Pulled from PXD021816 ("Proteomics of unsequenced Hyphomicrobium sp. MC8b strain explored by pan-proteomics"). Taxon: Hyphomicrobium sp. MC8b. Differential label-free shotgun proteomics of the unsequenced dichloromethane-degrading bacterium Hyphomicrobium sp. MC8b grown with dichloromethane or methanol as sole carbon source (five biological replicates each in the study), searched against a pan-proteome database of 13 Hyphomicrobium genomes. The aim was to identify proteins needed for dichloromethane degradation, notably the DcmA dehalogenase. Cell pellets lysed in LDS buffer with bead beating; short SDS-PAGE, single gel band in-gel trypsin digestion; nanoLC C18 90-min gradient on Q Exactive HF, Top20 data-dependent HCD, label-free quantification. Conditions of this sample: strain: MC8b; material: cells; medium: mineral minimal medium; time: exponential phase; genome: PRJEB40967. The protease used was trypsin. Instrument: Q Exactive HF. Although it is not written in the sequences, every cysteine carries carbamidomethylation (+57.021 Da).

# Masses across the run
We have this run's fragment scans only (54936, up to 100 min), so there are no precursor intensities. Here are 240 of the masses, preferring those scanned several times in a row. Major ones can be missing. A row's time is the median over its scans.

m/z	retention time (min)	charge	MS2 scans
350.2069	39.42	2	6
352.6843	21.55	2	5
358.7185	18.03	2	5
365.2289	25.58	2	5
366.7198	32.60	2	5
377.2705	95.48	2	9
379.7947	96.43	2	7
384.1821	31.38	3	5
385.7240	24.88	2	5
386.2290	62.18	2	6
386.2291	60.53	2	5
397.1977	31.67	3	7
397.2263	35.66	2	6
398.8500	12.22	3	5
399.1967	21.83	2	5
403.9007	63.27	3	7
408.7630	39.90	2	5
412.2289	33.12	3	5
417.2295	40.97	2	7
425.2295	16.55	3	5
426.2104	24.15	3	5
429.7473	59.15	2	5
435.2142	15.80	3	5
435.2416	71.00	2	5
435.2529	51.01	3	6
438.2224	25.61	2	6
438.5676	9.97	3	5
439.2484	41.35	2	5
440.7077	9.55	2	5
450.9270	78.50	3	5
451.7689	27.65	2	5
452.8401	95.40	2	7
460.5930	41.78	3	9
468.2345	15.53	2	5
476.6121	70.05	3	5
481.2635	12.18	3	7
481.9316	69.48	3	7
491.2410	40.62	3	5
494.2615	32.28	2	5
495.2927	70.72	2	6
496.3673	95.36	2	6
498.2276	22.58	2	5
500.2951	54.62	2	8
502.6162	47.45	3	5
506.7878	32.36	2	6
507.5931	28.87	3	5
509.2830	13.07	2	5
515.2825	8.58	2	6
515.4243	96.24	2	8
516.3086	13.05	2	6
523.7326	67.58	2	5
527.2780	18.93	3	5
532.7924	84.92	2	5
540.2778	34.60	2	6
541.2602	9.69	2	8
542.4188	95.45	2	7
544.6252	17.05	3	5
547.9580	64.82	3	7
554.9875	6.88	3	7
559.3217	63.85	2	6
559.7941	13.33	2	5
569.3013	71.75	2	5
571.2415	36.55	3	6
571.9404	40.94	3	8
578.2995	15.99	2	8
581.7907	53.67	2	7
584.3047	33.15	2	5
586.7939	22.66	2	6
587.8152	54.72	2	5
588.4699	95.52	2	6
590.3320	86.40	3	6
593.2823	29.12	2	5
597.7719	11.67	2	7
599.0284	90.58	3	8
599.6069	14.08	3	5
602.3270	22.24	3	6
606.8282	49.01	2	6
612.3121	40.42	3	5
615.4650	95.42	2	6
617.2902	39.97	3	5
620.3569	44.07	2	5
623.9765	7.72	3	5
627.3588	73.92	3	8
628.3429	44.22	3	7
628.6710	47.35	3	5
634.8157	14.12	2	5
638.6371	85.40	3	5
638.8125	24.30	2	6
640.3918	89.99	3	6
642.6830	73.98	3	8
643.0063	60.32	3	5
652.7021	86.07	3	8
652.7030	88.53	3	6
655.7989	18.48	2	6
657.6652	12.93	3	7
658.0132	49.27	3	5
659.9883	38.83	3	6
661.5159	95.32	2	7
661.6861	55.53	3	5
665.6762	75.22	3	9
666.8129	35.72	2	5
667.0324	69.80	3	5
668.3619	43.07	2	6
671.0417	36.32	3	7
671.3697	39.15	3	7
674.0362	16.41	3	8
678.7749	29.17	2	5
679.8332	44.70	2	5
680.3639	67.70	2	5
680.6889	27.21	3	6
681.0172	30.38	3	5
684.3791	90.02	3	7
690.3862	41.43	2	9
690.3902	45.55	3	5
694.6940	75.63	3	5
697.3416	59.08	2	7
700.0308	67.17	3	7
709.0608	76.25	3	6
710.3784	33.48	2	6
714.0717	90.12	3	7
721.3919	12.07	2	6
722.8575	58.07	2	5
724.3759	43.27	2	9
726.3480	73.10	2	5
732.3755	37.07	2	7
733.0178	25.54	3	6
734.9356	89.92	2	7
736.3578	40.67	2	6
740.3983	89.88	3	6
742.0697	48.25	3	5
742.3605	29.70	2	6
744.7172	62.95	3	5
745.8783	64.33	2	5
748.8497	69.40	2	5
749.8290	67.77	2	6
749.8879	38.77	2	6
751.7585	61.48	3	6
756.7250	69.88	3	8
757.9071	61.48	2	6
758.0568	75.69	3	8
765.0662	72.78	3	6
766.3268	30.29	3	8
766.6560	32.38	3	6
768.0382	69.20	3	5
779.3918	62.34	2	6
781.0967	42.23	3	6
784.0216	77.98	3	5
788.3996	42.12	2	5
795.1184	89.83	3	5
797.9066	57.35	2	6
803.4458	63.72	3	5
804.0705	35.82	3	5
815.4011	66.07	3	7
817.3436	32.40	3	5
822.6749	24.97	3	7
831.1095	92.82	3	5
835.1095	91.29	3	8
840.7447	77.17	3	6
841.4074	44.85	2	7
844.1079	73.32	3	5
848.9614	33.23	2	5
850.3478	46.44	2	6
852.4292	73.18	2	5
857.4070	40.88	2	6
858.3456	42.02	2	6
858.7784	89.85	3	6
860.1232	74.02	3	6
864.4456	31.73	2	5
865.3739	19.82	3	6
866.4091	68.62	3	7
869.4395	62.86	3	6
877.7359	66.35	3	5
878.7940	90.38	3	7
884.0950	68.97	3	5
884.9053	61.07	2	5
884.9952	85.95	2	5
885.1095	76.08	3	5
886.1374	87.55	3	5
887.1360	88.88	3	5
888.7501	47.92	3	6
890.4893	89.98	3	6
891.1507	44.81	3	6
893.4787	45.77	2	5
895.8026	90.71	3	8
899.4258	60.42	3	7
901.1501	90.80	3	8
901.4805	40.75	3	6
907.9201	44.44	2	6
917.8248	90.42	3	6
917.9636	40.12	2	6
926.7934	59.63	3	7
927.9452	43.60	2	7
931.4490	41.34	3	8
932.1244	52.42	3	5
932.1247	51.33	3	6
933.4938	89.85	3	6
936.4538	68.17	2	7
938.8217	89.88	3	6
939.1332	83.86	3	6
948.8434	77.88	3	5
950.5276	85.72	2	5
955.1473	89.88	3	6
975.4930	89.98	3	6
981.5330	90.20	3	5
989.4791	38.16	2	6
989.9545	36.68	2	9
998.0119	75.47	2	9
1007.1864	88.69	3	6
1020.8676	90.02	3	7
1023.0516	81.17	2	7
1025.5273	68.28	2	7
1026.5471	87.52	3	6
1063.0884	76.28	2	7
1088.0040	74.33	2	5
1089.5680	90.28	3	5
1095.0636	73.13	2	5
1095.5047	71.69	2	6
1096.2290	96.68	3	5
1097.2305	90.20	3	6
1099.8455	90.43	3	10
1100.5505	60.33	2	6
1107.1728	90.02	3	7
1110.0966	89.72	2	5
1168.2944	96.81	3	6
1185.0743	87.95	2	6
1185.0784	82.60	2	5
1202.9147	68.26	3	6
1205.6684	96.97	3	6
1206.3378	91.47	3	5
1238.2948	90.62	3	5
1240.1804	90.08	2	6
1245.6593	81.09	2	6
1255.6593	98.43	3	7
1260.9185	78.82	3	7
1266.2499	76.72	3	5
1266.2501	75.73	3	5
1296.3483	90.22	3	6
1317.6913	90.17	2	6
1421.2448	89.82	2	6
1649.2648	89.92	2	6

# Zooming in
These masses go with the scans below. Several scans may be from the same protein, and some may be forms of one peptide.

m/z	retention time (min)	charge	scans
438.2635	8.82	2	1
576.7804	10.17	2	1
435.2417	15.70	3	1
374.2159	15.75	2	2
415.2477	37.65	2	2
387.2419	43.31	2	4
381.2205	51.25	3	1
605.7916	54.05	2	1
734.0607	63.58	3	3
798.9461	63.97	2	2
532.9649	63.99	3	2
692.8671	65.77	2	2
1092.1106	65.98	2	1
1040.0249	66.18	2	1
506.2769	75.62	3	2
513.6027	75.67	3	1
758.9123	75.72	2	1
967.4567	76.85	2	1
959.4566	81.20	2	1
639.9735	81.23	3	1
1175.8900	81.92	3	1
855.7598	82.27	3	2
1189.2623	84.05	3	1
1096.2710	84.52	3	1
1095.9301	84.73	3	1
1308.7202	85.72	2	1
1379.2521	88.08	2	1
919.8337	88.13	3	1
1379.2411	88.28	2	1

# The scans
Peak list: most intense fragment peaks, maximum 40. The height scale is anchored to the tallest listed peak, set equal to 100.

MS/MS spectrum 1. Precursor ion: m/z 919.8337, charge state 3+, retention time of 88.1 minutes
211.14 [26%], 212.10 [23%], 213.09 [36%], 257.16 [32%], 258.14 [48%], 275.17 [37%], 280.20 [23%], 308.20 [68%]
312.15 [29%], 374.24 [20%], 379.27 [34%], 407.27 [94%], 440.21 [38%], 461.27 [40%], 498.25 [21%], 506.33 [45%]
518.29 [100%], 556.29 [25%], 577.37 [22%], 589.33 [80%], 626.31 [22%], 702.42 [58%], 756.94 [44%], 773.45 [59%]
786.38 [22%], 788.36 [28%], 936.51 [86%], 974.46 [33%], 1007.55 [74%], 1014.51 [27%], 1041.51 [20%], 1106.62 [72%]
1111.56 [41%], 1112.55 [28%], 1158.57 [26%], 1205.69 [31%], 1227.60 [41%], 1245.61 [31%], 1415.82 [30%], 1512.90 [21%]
Ion assignments:
275.17  y2
374.24  y3
461.27  y4
518.29  y5
589.33  y6
702.42  y7
773.45  y8
936.51  y9
1007.55  y10
1106.62  y11
1205.69  y12
1415.82  y14
1512.90  y15
756.94  y15^2
498.25  b5
626.31  b6
974.46  b9
1158.57  b11
1245.61  b12
257.16  y2-18
258.14  y2-17
1227.60  b12-18
211.14  internal PL
213.09  internal PD
308.20  internal PPL
312.15  internal PDV
407.27  internal PPLV
440.21  internal PDVQ
506.33  internal PPLVV
577.37  internal PPLVVA
Top candidate: VSPDVQANYLASPPLVVAYALAGSVQK
Assignment confidence: 0.99
Protein: Aconitate hydratase (SAMN04488557_3272, A0A1I7NSK1, Hyphomicrobium facile)

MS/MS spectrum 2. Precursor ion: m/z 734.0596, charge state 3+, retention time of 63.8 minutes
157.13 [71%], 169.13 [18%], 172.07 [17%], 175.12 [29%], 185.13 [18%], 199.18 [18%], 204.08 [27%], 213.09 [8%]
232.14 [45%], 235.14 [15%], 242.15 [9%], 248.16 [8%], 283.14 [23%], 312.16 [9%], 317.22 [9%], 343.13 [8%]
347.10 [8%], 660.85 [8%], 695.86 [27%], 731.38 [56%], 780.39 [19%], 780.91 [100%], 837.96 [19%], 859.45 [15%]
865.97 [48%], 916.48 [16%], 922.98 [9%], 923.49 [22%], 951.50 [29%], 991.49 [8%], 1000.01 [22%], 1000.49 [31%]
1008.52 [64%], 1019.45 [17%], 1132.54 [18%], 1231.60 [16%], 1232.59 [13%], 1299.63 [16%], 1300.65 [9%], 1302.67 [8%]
Ion assignments:
175.12  y1
232.14  y2
695.86  y13^2
731.38  y14^2
780.91  y15^2
865.97  y17^2
922.98  y18^2
951.50  y19^2
1008.52  y20^2
185.13  b2
1019.45  y9-17
1132.54  y10-17
1231.60  y11-17
1000.01  y20-17^2
837.96  b18-18^2
157.13  a2
172.07  internal NG
242.15  internal VAA
343.13  internal NGNG
Top candidate: AINGNGIVAAAVLSGNRNFEGR
Assignment confidence: 0.90
Protein: Aconitate hydratase (SAMN04488557_3272, A0A1I7NSK1, Hyphomicrobium facile)

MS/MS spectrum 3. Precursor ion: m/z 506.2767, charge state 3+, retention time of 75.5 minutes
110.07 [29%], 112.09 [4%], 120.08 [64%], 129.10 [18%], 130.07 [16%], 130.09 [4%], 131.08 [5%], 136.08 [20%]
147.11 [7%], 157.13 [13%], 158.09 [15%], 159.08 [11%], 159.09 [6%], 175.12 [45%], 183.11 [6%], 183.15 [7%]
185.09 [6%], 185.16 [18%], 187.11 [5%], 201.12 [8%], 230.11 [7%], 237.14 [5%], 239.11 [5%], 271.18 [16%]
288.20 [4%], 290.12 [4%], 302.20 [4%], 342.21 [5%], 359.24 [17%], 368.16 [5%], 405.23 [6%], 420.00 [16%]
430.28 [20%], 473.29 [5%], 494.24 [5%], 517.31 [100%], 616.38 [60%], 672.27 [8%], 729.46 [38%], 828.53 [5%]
Ion assignments:
175.12  y1
288.20  y2
359.24  y3
430.28  y4
517.31  y5
616.38  y6
729.46  y7
828.53  y8
158.09  y1-17
271.18  y2-17
342.21  y3-17
672.27  b7-17
201.12  a2
131.08  internal TG-28
159.08  internal TG
187.11  internal VS
230.11  internal SAA
290.12  internal TGM
112.09  immonium R-17
Top candidate: LDGNTGMVLVSAAIR
Assignment confidence: 0.99
Protein: Invasion protein IalB, involved in pathogenesis (SAMN04488557_3707, A0A1I7NV37, Hyphomicrobium facile)

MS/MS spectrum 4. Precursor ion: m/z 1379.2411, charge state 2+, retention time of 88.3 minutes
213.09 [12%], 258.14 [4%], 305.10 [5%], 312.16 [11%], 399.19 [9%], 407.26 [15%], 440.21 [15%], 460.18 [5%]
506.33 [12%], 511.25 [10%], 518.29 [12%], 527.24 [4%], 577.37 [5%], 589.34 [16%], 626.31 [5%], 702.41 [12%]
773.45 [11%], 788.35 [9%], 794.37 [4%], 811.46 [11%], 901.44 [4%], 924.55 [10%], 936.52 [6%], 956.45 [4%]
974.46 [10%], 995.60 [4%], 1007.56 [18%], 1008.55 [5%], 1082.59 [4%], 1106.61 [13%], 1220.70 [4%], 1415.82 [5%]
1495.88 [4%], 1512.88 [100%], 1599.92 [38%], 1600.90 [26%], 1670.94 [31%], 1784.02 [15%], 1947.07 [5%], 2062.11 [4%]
The same neutral mass as scan 1, at another charge and at about the same time. Shared peaks include that scan's y6, y7, y8, y9, y10, y11, y14 and y15.
Ion assignments:
518.29  y5
589.34  y6
702.41  y7
773.45  y8
936.52  y9
1007.56  y10
1106.61  y11
1415.82  y14
1512.88  y15
1599.92  y16
1670.94  y17
1784.02  y18
1947.07  y19
399.19  b4
626.31  b6
974.46  b9
258.14  y2-17
1495.88  y15-17
794.37  b8-17
956.45  b9-18
213.09  internal PD
312.16  internal PDV
407.26  internal PPLV
440.21  internal PDVQ
506.33  internal PPLVV
511.25  internal PDVQA
577.37  internal PPLVVA
Top candidate: VSPDVQANYLASPPLVVAYALAGSVQK
Assignment confidence: 0.99
Protein: Aconitate hydratase (SAMN04488557_3272, A0A1I7NSK1, Hyphomicrobium facile)

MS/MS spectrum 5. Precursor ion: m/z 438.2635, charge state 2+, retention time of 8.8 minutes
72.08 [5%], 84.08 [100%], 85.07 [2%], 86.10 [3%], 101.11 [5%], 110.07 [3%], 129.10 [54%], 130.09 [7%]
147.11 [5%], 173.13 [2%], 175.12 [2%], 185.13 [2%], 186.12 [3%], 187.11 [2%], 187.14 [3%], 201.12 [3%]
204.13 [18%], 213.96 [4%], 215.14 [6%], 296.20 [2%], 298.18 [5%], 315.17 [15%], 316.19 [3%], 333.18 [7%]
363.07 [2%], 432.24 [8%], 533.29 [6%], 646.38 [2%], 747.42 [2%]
Ion assignments:
147.11  y1
204.13  y2
333.18  y3
432.24  y4
533.29  y5
646.38  y6
747.42  y7
129.10  y1-18
130.09  y1-17
186.12  y2-18
187.11  y2-17
315.17  y3-18
101.11  a1
298.18  internal TLT-18
316.19  internal TLT
72.08  immonium V
84.08  immonium K-17
86.10  immonium L/I
Top candidate: KTLTVEGK
Assignment confidence: 0.99
Protein: Aconitate hydratase (SAMN04488557_3272, A0A1I7NSK1, Hyphomicrobium facile)

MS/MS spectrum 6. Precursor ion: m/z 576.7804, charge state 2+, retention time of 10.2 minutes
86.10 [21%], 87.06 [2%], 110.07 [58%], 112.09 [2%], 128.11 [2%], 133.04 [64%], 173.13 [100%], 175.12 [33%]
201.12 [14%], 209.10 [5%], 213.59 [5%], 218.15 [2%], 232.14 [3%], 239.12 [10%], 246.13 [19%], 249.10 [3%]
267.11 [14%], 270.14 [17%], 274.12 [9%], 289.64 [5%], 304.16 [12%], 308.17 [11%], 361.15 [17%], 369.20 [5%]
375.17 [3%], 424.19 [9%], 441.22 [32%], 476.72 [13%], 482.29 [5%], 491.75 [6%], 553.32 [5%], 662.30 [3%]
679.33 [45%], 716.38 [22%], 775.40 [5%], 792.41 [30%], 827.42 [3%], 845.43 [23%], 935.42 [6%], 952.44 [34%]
Ion assignments:
175.12  y1
304.16  y2
441.22  y3
289.64  y4^2
679.33  y5
792.41  y6
952.44  y7
476.72  y7^2
201.12  b2
361.15  b3
424.19  y3-17
662.30  y5-17
935.42  y7-17
173.13  a2
239.12  internal TH
246.13  internal LC-28
249.10  internal HE-18
267.11  internal HE
274.12  internal LC
375.17  internal CLT
86.10  immonium L/I
110.07  immonium H
112.09  immonium R-17
133.04  immonium C(cam)
Top candidate: SLCLTHHER
Assignment confidence: 0.99
Protein: Invasion protein IalB, involved in pathogenesis (SAMN04488557_3707, A0A1I7NV37, Hyphomicrobium facile)

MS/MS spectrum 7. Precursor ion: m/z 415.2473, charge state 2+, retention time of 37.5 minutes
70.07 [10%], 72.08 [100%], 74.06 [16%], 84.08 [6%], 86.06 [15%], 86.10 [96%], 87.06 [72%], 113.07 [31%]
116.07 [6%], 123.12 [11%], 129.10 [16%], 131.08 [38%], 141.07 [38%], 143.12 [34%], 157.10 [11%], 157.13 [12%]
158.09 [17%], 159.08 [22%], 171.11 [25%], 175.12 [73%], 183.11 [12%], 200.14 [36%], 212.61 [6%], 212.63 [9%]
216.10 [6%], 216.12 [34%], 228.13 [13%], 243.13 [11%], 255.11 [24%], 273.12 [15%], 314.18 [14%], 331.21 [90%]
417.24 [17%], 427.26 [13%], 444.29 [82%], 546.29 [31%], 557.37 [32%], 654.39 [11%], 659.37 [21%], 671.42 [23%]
Ion assignments:
175.12  y1
331.21  y3
444.29  y4
557.37  y5
671.42  y6
159.08  b2
273.12  b3
158.09  y1-17
314.18  y3-17
427.26  y4-17
654.39  y6-17
141.07  b2-18
255.11  b3-18
131.08  a2
129.10  internal GV-28
143.12  internal LG-28
157.10  internal GV
171.11  internal LG
200.14  internal NL-28
216.10  internal TN
228.13  internal NL
72.08  immonium V
74.06  immonium T
86.10  immonium L/I
87.06  immonium N
Top candidate: GTNLLGVR
Assignment confidence: 0.99
Protein: Aconitate hydratase (SAMN04488557_3272, A0A1I7NSK1, Hyphomicrobium facile)

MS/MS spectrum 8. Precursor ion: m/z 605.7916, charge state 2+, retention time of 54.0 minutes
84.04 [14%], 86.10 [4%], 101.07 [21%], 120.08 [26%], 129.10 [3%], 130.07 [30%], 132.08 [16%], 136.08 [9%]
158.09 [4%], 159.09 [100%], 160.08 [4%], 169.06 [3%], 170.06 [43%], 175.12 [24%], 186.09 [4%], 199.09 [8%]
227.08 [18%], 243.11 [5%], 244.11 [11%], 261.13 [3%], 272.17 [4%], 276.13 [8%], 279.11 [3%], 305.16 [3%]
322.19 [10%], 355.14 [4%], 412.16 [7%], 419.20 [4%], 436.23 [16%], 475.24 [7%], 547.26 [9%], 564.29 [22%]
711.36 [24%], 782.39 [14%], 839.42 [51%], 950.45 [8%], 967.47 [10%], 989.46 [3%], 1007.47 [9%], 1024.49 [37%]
Ion assignments:
175.12  y1
322.19  y2
436.23  y3
564.29  y4
711.36  y5
782.39  y6
839.42  y7
967.47  y8
1024.49  y9
244.11  b2
158.09  y1-17
305.16  y2-17
419.20  y3-17
547.26  y4-17
950.45  y8-17
1007.47  y9-17
355.14  b3-17
412.16  b4-17
186.09  internal GQ
243.11  internal QN
276.13  internal FQ
84.04  immonium Q-17
101.07  immonium Q
120.08  immonium F
159.09  immonium W
Top candidate: WGQGAFQNFR
Assignment confidence: 0.99
Protein: Aconitate hydratase (SAMN04488557_3272, A0A1I7NSK1, Hyphomicrobium facile)

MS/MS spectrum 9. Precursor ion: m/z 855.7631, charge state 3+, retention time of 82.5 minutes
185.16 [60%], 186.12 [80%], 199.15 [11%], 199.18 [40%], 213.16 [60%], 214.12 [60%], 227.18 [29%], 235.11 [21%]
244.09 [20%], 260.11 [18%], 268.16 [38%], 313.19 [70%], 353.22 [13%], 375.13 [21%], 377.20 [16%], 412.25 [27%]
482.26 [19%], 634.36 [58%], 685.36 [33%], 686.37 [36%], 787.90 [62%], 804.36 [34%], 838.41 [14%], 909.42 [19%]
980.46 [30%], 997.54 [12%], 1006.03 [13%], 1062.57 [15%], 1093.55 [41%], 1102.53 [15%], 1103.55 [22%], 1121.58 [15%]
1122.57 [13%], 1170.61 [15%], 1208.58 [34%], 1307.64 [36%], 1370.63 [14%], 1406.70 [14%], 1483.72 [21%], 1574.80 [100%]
Ion assignments:
909.42  y8
980.46  y9
1093.55  y10
1208.58  y11
1307.64  y12
1406.70  y13
1574.80  y15
787.90  y15^2
213.16  b2
1102.53  y21-18^2
185.16  a2
268.16  internal VPA
375.13  internal MQD
482.26  internal PAVVD
Top candidate: VLMQDFTGVPAVVDLAAMRDGMTK
Assignment confidence: 0.90
Protein: Aconitate hydratase (SAMN04488557_3272, A0A1I7NSK1, Hyphomicrobium facile)

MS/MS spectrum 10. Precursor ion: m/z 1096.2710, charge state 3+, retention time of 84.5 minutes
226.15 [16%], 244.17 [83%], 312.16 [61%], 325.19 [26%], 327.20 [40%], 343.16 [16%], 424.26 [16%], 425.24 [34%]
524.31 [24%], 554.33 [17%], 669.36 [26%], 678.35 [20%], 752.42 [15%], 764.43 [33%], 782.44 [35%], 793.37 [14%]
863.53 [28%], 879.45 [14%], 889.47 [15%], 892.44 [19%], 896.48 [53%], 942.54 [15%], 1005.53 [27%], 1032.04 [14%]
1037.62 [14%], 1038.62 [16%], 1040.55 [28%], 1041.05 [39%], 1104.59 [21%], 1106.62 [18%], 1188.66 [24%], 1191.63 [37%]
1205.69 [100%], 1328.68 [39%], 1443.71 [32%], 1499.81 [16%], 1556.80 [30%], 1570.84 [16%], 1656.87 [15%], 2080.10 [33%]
Ion assignments:
244.17  y2
678.35  y6
793.37  y7
892.44  y8
1005.53  y9
1104.59  y10
1191.63  y11
1328.68  y12
1443.71  y13
1556.80  y14
2080.10  y19
1040.55  y19^2
343.16  b4
669.36  b7
782.44  b8
896.48  b9
1106.62  b11
1205.69  b12
226.15  y2-18
327.20  y3-18
1032.04  y19-17^2
764.43  b8-18
879.45  b9-17
1188.66  b12-17
1499.81  b15-17
312.16  internal PVD
325.19  internal INP
424.26  internal NPLV
425.24  internal PVDL
524.31  internal PVDLV
554.33  internal PTKIN
1041.05  y19^2 iso1
Top candidate: LGGDPTKINPLVPVDLVIDHSVIVDEFGTPK isolated at M+2
Assignment confidence: 0.99
Protein: Aconitate hydratase (SAMN04488557_3272, A0A1I7NSK1, Hyphomicrobium facile)

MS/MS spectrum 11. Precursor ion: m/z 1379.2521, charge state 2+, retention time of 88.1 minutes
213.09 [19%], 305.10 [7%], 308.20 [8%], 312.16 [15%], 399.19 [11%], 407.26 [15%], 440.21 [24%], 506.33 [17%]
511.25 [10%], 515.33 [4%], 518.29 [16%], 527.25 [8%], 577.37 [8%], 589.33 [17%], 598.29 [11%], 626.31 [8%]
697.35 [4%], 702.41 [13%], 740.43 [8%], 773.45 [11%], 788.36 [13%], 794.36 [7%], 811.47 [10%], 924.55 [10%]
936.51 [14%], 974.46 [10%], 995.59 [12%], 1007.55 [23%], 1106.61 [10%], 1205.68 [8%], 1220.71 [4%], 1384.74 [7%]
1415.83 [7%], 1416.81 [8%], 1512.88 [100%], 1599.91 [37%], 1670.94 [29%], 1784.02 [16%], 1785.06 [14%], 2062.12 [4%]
Same neutral mass as scan 1, in a different charge state and at about the same time. Recurring here: that scan's y7, y8, y9, y10, y11, y12, y14 and y15.
Ion assignments:
518.29  y5
589.33  y6
702.41  y7
773.45  y8
936.51  y9
1007.55  y10
1106.61  y11
1205.68  y12
1415.83  y14
1512.88  y15
1599.91  y16
1670.94  y17
1784.02  y18
399.19  b4
626.31  b6
697.35  b7
974.46  b9
794.36  b8-17
213.09  internal PD
308.20  internal PPL
312.16  internal PDV
407.26  internal PPLV
440.21  internal PDVQ
506.33  internal PPLVV
511.25  internal PDVQA
577.37  internal PPLVVA
Top candidate: VSPDVQANYLASPPLVVAYALAGSVQK
Assignment confidence: 0.99
Protein: Aconitate hydratase (SAMN04488557_3272, A0A1I7NSK1, Hyphomicrobium facile)

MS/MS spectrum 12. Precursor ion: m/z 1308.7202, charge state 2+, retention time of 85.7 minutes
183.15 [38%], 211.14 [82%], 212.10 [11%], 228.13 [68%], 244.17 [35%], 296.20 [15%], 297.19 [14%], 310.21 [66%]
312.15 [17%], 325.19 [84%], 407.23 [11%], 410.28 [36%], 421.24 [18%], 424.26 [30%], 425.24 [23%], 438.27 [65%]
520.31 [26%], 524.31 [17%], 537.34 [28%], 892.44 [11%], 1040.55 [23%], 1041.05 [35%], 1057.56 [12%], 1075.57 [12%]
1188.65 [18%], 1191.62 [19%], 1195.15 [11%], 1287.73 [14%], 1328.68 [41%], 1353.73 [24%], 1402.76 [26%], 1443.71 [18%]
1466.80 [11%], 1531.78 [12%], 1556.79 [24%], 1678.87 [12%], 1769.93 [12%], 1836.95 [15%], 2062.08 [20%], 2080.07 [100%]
Ion assignments:
244.17  y2
892.44  y8
1191.62  y11
1328.68  y12
1443.71  y13
1556.79  y14
1040.55  y19^2
1195.15  y22^2
228.13  b2
325.19  b3
438.27  b4
537.34  b5
2062.08  y19-18
421.24  b4-17
520.31  b5-17
297.19  a3
410.28  a4
183.15  internal PL-28
211.14  internal PL
212.10  internal NP
296.20  internal VPV
310.21  internal PLV
312.15  internal PVD
424.26  internal NPLV
425.24  internal PVDL
524.31  internal PVDLV
1041.05  y19^2 iso1
Top candidate: INPLVPVDLVIDHSVIVDEFGTPK
Assignment confidence: 0.90
Protein: Aconitate hydratase (SAMN04488557_3272, A0A1I7NSK1, Hyphomicrobium facile)

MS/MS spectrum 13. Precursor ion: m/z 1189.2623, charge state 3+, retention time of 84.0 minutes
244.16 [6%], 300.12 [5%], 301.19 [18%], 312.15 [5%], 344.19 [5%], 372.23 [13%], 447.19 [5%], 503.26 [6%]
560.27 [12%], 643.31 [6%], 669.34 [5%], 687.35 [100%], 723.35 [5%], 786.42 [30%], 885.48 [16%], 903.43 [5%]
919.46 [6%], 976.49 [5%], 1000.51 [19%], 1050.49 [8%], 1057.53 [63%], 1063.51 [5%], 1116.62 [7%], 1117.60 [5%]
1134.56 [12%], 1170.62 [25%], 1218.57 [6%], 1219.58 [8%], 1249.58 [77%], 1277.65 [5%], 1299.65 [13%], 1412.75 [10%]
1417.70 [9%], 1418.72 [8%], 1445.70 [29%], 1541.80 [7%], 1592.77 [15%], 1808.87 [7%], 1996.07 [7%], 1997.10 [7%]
Ion assignments: none made
Top candidate: unknown

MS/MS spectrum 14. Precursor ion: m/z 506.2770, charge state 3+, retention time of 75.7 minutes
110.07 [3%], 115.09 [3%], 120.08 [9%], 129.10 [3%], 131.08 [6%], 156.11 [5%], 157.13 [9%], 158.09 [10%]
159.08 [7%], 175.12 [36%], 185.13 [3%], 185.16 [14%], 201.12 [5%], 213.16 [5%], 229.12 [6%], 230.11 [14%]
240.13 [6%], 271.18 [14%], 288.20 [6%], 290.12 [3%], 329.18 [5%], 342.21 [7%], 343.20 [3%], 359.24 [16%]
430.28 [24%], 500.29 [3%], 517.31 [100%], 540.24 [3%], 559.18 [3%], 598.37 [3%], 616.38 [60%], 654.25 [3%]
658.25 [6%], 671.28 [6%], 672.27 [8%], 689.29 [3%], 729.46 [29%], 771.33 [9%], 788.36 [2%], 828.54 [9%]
The same precursor as scan 3 and at about the same time. Shared peaks include scan 3's y1, y2, y3, y4, y5, y6 and y7.
Ion assignments:
175.12  y1
288.20  y2
359.24  y3
430.28  y4
517.31  y5
616.38  y6
729.46  y7
229.12  b2
689.29  b7
788.36  b8
158.09  y1-17
271.18  y2-17
342.21  y3-17
500.29  y5-17
598.37  y6-18
540.24  b6-18
671.28  b7-18
672.27  b7-17
771.33  b8-17
201.12  a2
131.08  internal TG-28
157.13  internal AI-28
159.08  internal TG
185.13  internal AI
185.16  internal VL-28
213.16  internal VL
230.11  internal SAA
290.12  internal TGM
329.18  internal VSAA
343.20  internal SAAI
Top candidate: LDGNTGMVLVSAAIR
Assignment confidence: 0.99
Protein: Invasion protein IalB, involved in pathogenesis (SAMN04488557_3707, A0A1I7NV37, Hyphomicrobium facile)

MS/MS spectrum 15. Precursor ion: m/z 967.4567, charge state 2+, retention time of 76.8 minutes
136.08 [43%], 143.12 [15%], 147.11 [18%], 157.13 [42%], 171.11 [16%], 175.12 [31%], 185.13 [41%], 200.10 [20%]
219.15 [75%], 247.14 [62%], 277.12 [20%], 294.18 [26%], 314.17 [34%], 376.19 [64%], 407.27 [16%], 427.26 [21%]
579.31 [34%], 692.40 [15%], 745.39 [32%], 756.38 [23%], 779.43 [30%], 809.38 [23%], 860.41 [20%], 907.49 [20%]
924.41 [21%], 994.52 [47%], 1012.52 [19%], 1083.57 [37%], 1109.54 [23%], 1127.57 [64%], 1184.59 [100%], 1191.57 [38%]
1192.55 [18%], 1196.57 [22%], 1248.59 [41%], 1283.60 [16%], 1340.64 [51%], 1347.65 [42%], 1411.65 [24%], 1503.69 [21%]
Ion assignments:
175.12  y1
809.38  y7
924.41  y8
1191.57  y11
1248.59  y12
1411.65  y13
247.14  b2
376.19  b3
745.39  y7-64
860.41  y8-64
1127.57  y11-64
1184.59  y12-64
1347.65  y13-64
219.15  a2
136.08  immonium Y
Top candidate: FVEFYGPGLDSM[+15.9949]TLADR
Assignment confidence: 0.99
Protein: a variant or close relative of Aconitate hydratase (SAMN04488557_3272, A0A1I7NSK1, Hyphomicrobium facile)

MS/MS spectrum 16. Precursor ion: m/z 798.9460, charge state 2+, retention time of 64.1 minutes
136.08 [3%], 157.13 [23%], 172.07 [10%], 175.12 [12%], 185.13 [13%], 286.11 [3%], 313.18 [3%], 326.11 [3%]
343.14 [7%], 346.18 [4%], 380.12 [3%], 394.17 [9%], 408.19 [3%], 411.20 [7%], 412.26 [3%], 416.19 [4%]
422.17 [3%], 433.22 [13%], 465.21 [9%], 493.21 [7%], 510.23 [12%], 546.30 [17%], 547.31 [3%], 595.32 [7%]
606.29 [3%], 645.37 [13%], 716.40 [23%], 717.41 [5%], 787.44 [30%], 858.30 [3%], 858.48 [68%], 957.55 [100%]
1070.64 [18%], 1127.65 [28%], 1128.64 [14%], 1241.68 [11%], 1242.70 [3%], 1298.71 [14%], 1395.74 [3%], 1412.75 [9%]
Ion assignments:
175.12  y1
346.18  y3
433.22  y4
546.30  y5
645.37  y6
716.40  y7
787.44  y8
858.48  y9
957.55  y10
1070.64  y11
1127.65  y12
1298.71  y14
1412.75  y15
185.13  b2
416.19  y4-17
1395.74  y15-17
510.23  b6-17
157.13  a2
172.07  internal NG
286.11  internal NGN
313.18  internal VAAA
343.14  internal NGNG
Top candidate: AINGNGIVAAAVLSGNR
Assignment confidence: 0.99
Protein: Aconitate hydratase (SAMN04488557_3272, A0A1I7NSK1, Hyphomicrobium facile)

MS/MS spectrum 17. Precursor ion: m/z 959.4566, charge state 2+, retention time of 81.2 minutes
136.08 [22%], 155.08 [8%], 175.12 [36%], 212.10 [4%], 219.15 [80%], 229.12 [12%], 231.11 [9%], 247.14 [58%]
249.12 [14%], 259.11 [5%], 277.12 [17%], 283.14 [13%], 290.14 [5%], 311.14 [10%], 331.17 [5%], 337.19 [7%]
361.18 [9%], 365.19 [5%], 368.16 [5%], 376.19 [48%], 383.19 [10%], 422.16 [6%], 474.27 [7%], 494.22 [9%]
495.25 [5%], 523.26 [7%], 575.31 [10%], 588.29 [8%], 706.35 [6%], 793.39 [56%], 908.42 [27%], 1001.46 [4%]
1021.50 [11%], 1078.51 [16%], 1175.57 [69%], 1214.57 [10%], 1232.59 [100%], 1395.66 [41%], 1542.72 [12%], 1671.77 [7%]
Compared with scan 15, this peptide measures about 16.00 Da lighter. Recurring here: that scan's b2, b3 and y1. Shifted by that mass: that scan's y7 to 793.39, y8 to 908.42, y11 to 1175.57, y12 to 1232.59, y13 to 1395.66.
Ion assignments:
175.12  y1
290.14  y2
361.18  y3
474.27  y4
575.31  y5
706.35  y6
793.39  y7
908.42  y8
1021.50  y9
1078.51  y10
1175.57  y11
588.29  y11^2
1232.59  y12
1395.66  y13
1542.72  y14
1671.77  y15
247.14  b2
376.19  b3
523.26  b4
1214.57  y12-18
219.15  a2
155.08  internal GP
212.10  internal GPG
229.12  internal VE
249.12  internal EF-28
259.11  internal EF-18
277.12  internal EF
283.14  internal FY-28
311.14  internal FY
368.16  internal FYG
383.19  internal PGLD
136.08  immonium Y
Top candidate: FVEFYGPGLDSMTLADR
Assignment confidence: 0.99
Protein: a variant or close relative of Aconitate hydratase (SAMN04488557_3272, A0A1I7NSK1, Hyphomicrobium facile)

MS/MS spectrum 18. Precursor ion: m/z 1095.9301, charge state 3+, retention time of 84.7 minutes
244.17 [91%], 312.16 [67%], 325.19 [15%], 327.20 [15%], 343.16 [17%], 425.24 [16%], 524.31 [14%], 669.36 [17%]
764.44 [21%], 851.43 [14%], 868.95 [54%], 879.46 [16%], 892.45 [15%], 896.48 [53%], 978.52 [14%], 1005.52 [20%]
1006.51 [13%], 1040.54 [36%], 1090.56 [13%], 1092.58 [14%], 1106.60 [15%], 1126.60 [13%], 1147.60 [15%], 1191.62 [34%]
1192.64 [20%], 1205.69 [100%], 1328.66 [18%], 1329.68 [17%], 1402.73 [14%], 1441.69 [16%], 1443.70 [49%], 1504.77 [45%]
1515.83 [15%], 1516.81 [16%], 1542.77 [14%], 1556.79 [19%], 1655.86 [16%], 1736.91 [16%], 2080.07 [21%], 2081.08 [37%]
Ion assignments:
244.17  y2
892.45  y8
1005.52  y9
1191.62  y11
1328.66  y12
1443.70  y13
1556.79  y14
1655.86  y15
2080.07  y19
1040.54  y19^2
343.16  b4
669.36  b7
896.48  b9
1205.69  b12
1516.81  b15
327.20  y3-18
764.44  b8-18
879.46  b9-17
312.16  internal PVD
325.19  internal INP
425.24  internal PVDL
2081.08  y19 iso1
Top candidate: LGGDPTKINPLVPVDLVIDHSVIVDEFGTPK isolated at M+1
Assignment confidence: 0.90
Protein: Aconitate hydratase (SAMN04488557_3272, A0A1I7NSK1, Hyphomicrobium facile)

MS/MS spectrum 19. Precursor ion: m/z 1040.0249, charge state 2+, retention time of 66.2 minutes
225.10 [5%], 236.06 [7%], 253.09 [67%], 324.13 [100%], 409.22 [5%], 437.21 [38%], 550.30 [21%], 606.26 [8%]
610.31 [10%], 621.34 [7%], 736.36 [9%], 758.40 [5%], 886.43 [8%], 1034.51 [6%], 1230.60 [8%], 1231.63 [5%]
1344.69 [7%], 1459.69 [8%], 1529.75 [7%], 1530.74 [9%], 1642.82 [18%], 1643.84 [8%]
Ion assignments: none made
Top candidate: no confident match

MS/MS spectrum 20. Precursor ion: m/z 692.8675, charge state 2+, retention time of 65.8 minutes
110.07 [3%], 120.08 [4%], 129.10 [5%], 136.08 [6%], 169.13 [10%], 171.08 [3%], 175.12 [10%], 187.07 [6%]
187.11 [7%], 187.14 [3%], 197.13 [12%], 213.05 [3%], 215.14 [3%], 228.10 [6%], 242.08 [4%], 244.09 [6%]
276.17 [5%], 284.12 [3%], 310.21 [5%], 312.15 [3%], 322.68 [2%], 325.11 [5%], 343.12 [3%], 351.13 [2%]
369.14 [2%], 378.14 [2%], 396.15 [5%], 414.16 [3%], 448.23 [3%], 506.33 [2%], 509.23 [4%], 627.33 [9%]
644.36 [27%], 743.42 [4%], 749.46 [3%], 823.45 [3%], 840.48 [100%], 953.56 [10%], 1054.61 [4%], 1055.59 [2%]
Ion assignments:
175.12  y1
448.23  y3
644.36  y5
743.42  y6
840.48  y7
953.56  y8
187.07  b2
244.09  b3
627.33  y5-17
823.45  y7-17
414.16  b5-18
169.13  internal PV-28
197.13  internal PV
310.21  internal IPV
506.33  internal PVPVL
Top candidate: ADGTSIPVPVLCR
Assignment confidence: 0.98
Protein: Aconitate hydratase (SAMN04488557_3272, A0A1I7NSK1, Hyphomicrobium facile)

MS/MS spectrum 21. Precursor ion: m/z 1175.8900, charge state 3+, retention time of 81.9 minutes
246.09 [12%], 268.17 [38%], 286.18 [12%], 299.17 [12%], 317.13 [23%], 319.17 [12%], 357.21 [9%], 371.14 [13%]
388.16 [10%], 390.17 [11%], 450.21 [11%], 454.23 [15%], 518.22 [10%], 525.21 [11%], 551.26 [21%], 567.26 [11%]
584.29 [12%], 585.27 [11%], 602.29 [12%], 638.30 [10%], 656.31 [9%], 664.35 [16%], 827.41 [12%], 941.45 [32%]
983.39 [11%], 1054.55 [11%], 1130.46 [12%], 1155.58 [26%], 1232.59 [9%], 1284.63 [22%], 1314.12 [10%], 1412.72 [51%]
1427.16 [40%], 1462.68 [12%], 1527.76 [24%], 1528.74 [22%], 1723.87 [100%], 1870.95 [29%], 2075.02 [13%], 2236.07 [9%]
Ion assignments: none made
Top candidate: unknown

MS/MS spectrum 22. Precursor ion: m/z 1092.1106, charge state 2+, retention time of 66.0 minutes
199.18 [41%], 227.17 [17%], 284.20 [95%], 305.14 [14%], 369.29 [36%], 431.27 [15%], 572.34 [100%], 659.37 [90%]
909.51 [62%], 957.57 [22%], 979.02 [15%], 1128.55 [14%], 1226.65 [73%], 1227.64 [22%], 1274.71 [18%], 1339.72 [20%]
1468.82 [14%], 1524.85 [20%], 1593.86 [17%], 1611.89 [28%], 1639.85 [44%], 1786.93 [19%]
Ion assignments:
572.34  y6
659.37  y7
909.51  y9
1226.65  y12
1339.72  y13
1639.85  y16
1786.93  y17
979.02  y19^2
227.17  b2
284.20  b3
957.57  b9
1274.71  b12
1524.85  b14
1611.89  b15
1593.86  b15-18
199.18  a2
431.27  internal LGLF
Top candidate: ILGLFGDKITTDHISPAGSIK
Assignment confidence: 0.90
Protein: a variant or close relative of Aconitate hydratase (SAMN04488557_3272, A0A1I7NSK1, Hyphomicrobium facile)

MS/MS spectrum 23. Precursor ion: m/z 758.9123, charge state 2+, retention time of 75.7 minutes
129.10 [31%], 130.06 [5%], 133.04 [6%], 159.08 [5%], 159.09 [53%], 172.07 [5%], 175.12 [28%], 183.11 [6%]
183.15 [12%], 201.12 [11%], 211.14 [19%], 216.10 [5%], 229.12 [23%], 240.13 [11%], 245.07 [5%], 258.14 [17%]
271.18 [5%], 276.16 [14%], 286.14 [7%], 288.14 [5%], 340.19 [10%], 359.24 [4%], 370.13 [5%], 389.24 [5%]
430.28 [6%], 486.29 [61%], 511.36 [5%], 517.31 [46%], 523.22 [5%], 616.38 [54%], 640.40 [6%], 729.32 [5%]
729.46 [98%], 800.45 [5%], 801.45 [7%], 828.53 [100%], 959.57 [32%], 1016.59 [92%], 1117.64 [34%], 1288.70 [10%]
Same neutral mass as scan 14, in a different charge state and at about the same time. Shared peaks include that scan's b2, y1, y3, y4, y5, y6 and y7.
Ion assignments:
175.12  y1
359.24  y3
430.28  y4
517.31  y5
616.38  y6
729.46  y7
828.53  y8
959.57  y9
1016.59  y10
1117.64  y11
1288.70  y13
229.12  b2
286.14  b3
271.18  y2-17
201.12  a2
258.14  a3
159.08  internal TG
172.07  internal GN
216.10  internal NT
288.14  internal GMV
Top candidate: LDGNTGMVLVSAAIR
Assignment confidence: 0.99
Protein: Invasion protein IalB, involved in pathogenesis (SAMN04488557_3707, A0A1I7NV37, Hyphomicrobium facile)

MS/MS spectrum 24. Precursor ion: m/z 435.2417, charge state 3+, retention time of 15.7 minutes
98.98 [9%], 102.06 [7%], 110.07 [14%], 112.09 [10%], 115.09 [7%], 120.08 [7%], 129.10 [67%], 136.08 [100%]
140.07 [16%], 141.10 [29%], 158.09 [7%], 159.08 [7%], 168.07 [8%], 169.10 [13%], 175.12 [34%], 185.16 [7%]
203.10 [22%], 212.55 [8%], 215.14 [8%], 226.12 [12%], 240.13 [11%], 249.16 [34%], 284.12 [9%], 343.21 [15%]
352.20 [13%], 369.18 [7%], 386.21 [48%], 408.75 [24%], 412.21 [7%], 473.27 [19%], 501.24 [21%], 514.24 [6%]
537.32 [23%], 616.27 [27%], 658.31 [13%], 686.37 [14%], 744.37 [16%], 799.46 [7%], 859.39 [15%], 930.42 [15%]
Ion assignments:
175.12  y1
343.21  y3
352.20  y6^2
408.75  y7^2
473.27  y8^2
537.32  y9^2
158.09  y1-17
686.37  y6-17
799.46  y7-17
203.10  a2
102.06  immonium E
112.09  immonium R-17
120.08  immonium F
Top candidate: TEKEIGFRPAR
Assignment confidence: 0.99
Protein: Aconitate hydratase (SAMN04488557_3272, A0A1I7NSK1, Hyphomicrobium facile)

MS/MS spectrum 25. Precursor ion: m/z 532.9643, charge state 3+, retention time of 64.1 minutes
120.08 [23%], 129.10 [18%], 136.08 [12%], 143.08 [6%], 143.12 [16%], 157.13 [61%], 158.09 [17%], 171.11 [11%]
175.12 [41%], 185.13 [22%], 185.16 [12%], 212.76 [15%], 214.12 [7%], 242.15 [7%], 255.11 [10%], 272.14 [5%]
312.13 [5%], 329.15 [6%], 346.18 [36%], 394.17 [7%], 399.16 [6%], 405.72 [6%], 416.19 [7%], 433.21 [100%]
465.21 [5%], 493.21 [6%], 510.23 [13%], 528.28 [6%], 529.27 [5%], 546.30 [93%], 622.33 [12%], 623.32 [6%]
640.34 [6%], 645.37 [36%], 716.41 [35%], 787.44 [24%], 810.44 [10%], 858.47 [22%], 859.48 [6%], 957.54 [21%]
The same neutral mass as scan 16, in a different charge state and at about the same time. The peaks in common include that scan's y3, y4, y5, y6, y7, y8, y9 and y10.
Ion assignments:
175.12  y1
346.18  y3
433.21  y4
546.30  y5
645.37  y6
716.41  y7
787.44  y8
858.47  y9
957.54  y10
185.13  b2
640.34  b7
810.44  b9
158.09  y1-17
272.14  y2-17
329.15  y3-17
416.19  y4-17
528.28  y5-18
529.27  y5-17
510.23  b6-17
622.33  b7-18
623.32  b7-17
157.13  a2
143.08  internal AA
143.12  internal GI-28
171.11  internal GI
214.12  internal AAA
242.15  internal VAA
Top candidate: AINGNGIVAAAVLSGNR
Assignment confidence: 0.99
Protein: Aconitate hydratase (SAMN04488557_3272, A0A1I7NSK1, Hyphomicrobium facile)

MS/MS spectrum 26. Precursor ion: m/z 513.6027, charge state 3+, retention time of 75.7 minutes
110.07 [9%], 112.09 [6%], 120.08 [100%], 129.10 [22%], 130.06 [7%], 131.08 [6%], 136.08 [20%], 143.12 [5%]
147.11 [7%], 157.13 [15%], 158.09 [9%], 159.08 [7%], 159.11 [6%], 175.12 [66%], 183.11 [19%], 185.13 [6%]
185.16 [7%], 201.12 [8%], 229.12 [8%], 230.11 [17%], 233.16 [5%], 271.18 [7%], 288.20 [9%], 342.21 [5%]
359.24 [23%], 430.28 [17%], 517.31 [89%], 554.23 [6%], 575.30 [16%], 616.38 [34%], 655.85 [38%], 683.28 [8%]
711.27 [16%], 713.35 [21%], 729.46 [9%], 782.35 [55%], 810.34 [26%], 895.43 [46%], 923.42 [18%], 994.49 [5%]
Ion assignments: none made
Top candidate: no confident match

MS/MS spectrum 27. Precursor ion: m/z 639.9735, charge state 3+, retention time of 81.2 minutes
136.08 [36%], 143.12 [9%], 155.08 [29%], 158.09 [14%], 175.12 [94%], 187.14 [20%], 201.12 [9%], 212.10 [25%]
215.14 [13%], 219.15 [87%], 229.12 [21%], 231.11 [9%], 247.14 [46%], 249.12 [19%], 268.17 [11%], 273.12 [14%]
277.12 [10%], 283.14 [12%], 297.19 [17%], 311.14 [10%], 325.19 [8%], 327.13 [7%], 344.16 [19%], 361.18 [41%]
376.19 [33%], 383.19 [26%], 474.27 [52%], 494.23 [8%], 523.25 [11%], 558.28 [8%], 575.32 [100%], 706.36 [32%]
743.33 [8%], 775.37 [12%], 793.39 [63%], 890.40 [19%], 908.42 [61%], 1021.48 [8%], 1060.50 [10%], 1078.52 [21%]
The same neutral mass as scan 17, in a different charge state and at about the same time. The peaks in common include that scan's y1, y3, y4, y5, y6, y7, y8 and y10.
Ion assignments:
175.12  y1
361.18  y3
474.27  y4
575.32  y5
706.36  y6
793.39  y7
908.42  y8
1078.52  y10
247.14  b2
376.19  b3
523.25  b4
743.33  b6
158.09  y1-17
273.12  y2-17
344.16  y3-17
558.28  y5-17
775.37  y7-18
890.40  y8-18
1060.50  y10-18
219.15  a2
155.08  internal GP
187.14  internal TL-28
201.12  internal VE-28
212.10  internal GPG
215.14  internal TL
229.12  internal VE
249.12  internal EF-28
268.17  internal PGL
277.12  internal EF
283.14  internal FY-28
311.14  internal FY
325.19  internal GPGL
383.19  internal PGLD
136.08  immonium Y
Top candidate: FVEFYGPGLDSMTLADR
Assignment confidence: 0.99
Protein: a variant or close relative of Aconitate hydratase (SAMN04488557_3272, A0A1I7NSK1, Hyphomicrobium facile)

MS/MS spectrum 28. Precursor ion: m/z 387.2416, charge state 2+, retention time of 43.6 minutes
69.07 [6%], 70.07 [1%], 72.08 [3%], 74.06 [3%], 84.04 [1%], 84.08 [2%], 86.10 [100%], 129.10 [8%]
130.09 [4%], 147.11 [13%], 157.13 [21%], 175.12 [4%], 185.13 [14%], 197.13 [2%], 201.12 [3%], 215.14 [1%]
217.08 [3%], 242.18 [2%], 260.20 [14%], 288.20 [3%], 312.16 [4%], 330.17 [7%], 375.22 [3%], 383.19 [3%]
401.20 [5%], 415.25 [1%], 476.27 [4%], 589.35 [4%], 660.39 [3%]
Ion assignments:
147.11  y1
260.20  y2
375.22  y3
476.27  y4
589.35  y5
660.39  y6
185.13  b2
129.10  y1-18
130.09  y1-17
242.18  y2-18
157.13  a2
197.13  internal LT-18
215.14  internal LT
217.08  internal TD
312.16  internal LTD-18
330.17  internal LTD
401.20  internal ALTD
74.06  immonium T
84.08  immonium K-17
86.10  immonium L/I
Top candidate: IALTDIK
Assignment confidence: 0.99
Protein: Aconitate hydratase (SAMN04488557_3272, A0A1I7NSK1, Hyphomicrobium facile)

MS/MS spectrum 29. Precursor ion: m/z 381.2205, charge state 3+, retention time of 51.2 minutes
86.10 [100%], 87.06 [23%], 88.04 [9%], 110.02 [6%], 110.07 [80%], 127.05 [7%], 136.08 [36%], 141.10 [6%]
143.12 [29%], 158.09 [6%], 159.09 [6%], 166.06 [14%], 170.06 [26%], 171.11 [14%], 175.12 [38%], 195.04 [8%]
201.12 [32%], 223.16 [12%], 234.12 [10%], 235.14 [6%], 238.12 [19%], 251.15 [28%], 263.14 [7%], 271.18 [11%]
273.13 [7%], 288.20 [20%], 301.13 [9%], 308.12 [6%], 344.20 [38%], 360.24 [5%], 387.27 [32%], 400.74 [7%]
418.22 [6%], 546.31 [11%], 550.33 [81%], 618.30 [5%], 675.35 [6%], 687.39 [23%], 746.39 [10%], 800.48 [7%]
Ion assignments:
175.12  y1
288.20  y2
387.27  y3
550.33  y4
687.39  y5
344.20  y5^2
800.48  y6
400.74  y6^2
158.09  y1-17
271.18  y2-17
87.06  a1
143.12  internal GI-28
171.11  internal GI
223.16  internal LH-28
235.14  internal YV-28
251.15  internal LH
263.14  internal YV
273.13  internal HY-28
301.13  internal HY
86.10  immonium L/I
110.07  immonium H
136.08  immonium Y
Top candidate: NGGILHYVLR
Assignment confidence: 0.99
Protein: Aconitate hydratase (SAMN04488557_3272, A0A1I7NSK1, Hyphomicrobium facile)

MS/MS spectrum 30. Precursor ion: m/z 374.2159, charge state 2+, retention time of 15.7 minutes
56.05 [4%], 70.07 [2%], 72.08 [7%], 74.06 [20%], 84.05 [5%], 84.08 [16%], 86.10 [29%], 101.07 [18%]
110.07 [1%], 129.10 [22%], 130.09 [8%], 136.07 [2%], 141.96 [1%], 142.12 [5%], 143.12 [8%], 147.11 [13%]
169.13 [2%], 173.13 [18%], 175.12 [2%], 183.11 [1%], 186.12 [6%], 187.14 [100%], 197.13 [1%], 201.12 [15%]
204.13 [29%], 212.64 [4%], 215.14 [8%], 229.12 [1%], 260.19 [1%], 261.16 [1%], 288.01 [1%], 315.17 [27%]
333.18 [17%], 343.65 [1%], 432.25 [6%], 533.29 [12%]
Relative to scan 5, this peptide measures about 128.10 Da lighter. Shared peaks include that scan's y1, y2, y3, y4 and y5.
Ion assignments:
147.11  y1
204.13  y2
333.18  y3
432.25  y4
533.29  y5
215.14  b2
129.10  y1-18
130.09  y1-17
186.12  y2-18
315.17  y3-18
197.13  b2-18
74.06  a1
187.14  a2
173.13  internal TV-28
183.11  internal TV-18
201.12  internal TV
229.12  internal VE
72.08  immonium V
84.05  immonium E-18
84.08  immonium K-17
86.10  immonium L/I
Top candidate: TLTVEGK
Assignment confidence: 0.99
Protein: Aconitate hydratase (SAMN04488557_3272, A0A1I7NSK1, Hyphomicrobium facile)

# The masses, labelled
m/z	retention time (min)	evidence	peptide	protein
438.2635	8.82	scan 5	KTLTVEGK	Aconitate hydratase (A0A1I7NSK1)
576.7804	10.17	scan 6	SLCLTHHER	Invasion protein IalB, involved in pathogenesis (A0A1I7NV37)
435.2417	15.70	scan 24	TEKEIGFRPAR	Aconitate hydratase (A0A1I7NSK1)
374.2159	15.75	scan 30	TLTVEGK	Aconitate hydratase (A0A1I7NSK1)
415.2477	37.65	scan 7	GTNLLGVR	Aconitate hydratase (A0A1I7NSK1)
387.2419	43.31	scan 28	IALTDIK	Aconitate hydratase (A0A1I7NSK1)
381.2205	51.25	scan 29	NGGILHYVLR	Aconitate hydratase (A0A1I7NSK1)
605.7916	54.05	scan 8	WGQGAFQNFR	Aconitate hydratase (A0A1I7NSK1)
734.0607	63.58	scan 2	AINGNGIVAAAVLSGNRNFEGR	Aconitate hydratase (A0A1I7NSK1)
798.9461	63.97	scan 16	AINGNGIVAAAVLSGNR	Aconitate hydratase (A0A1I7NSK1)
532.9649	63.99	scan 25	AINGNGIVAAAVLSGNR	Aconitate hydratase (A0A1I7NSK1)
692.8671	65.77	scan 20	ADGTSIPVPVLCR	Aconitate hydratase (A0A1I7NSK1)
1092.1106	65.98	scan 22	ILGLFGDKITTDHISPAGSIK	a variant or close relative of Aconitate hydratase (A0A1I7NSK1)
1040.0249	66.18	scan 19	no label	-
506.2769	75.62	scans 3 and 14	LDGNTGMVLVSAAIR	Invasion protein IalB, involved in pathogenesis (A0A1I7NV37)
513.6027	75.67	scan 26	no label	-
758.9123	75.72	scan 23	LDGNTGMVLVSAAIR	Invasion protein IalB, involved in pathogenesis (A0A1I7NV37)
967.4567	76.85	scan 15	FVEFYGPGLDSM[+15.9949]TLADR	a variant or close relative of Aconitate hydratase (A0A1I7NSK1)
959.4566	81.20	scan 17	FVEFYGPGLDSMTLADR	a variant or close relative of Aconitate hydratase (A0A1I7NSK1)
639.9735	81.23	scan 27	FVEFYGPGLDSMTLADR	a variant or close relative of Aconitate hydratase (A0A1I7NSK1)
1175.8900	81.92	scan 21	no label	-
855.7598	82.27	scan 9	VLMQDFTGVPAVVDLAAMRDGMTK	Aconitate hydratase (A0A1I7NSK1)
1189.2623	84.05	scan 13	no label	-
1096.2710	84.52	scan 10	LGGDPTKINPLVPVDLVIDHSVIVDEFGTPK isolated at M+2	Aconitate hydratase (A0A1I7NSK1)
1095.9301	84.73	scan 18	LGGDPTKINPLVPVDLVIDHSVIVDEFGTPK isolated at M+1	Aconitate hydratase (A0A1I7NSK1)
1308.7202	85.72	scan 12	INPLVPVDLVIDHSVIVDEFGTPK	Aconitate hydratase (A0A1I7NSK1)
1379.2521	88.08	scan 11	VSPDVQANYLASPPLVVAYALAGSVQK	Aconitate hydratase (A0A1I7NSK1)
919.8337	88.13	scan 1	VSPDVQANYLASPPLVVAYALAGSVQK	Aconitate hydratase (A0A1I7NSK1)
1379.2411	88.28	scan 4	VSPDVQANYLASPPLVVAYALAGSVQK	Aconitate hydratase (A0A1I7NSK1)

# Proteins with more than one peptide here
- Scans 1, 2, 4, 5, 7, 8, 9, 10, 11, 12, 15, 16, 17, 18, 20, 22, 24, 25, 27, 28, 29 and 30: 16 peptides of Aconitate hydratase (SAMN04488557_3272, A0A1I7NSK1, Hyphomicrobium facile) or of its close relatives.
- Scans 3, 6, 14 and 23: 2 peptides of Invasion protein IalB, involved in pathogenesis (SAMN04488557_3707, A0A1I7NV37, Hyphomicrobium facile). These scans cover residues 92-115 of its 290 residues.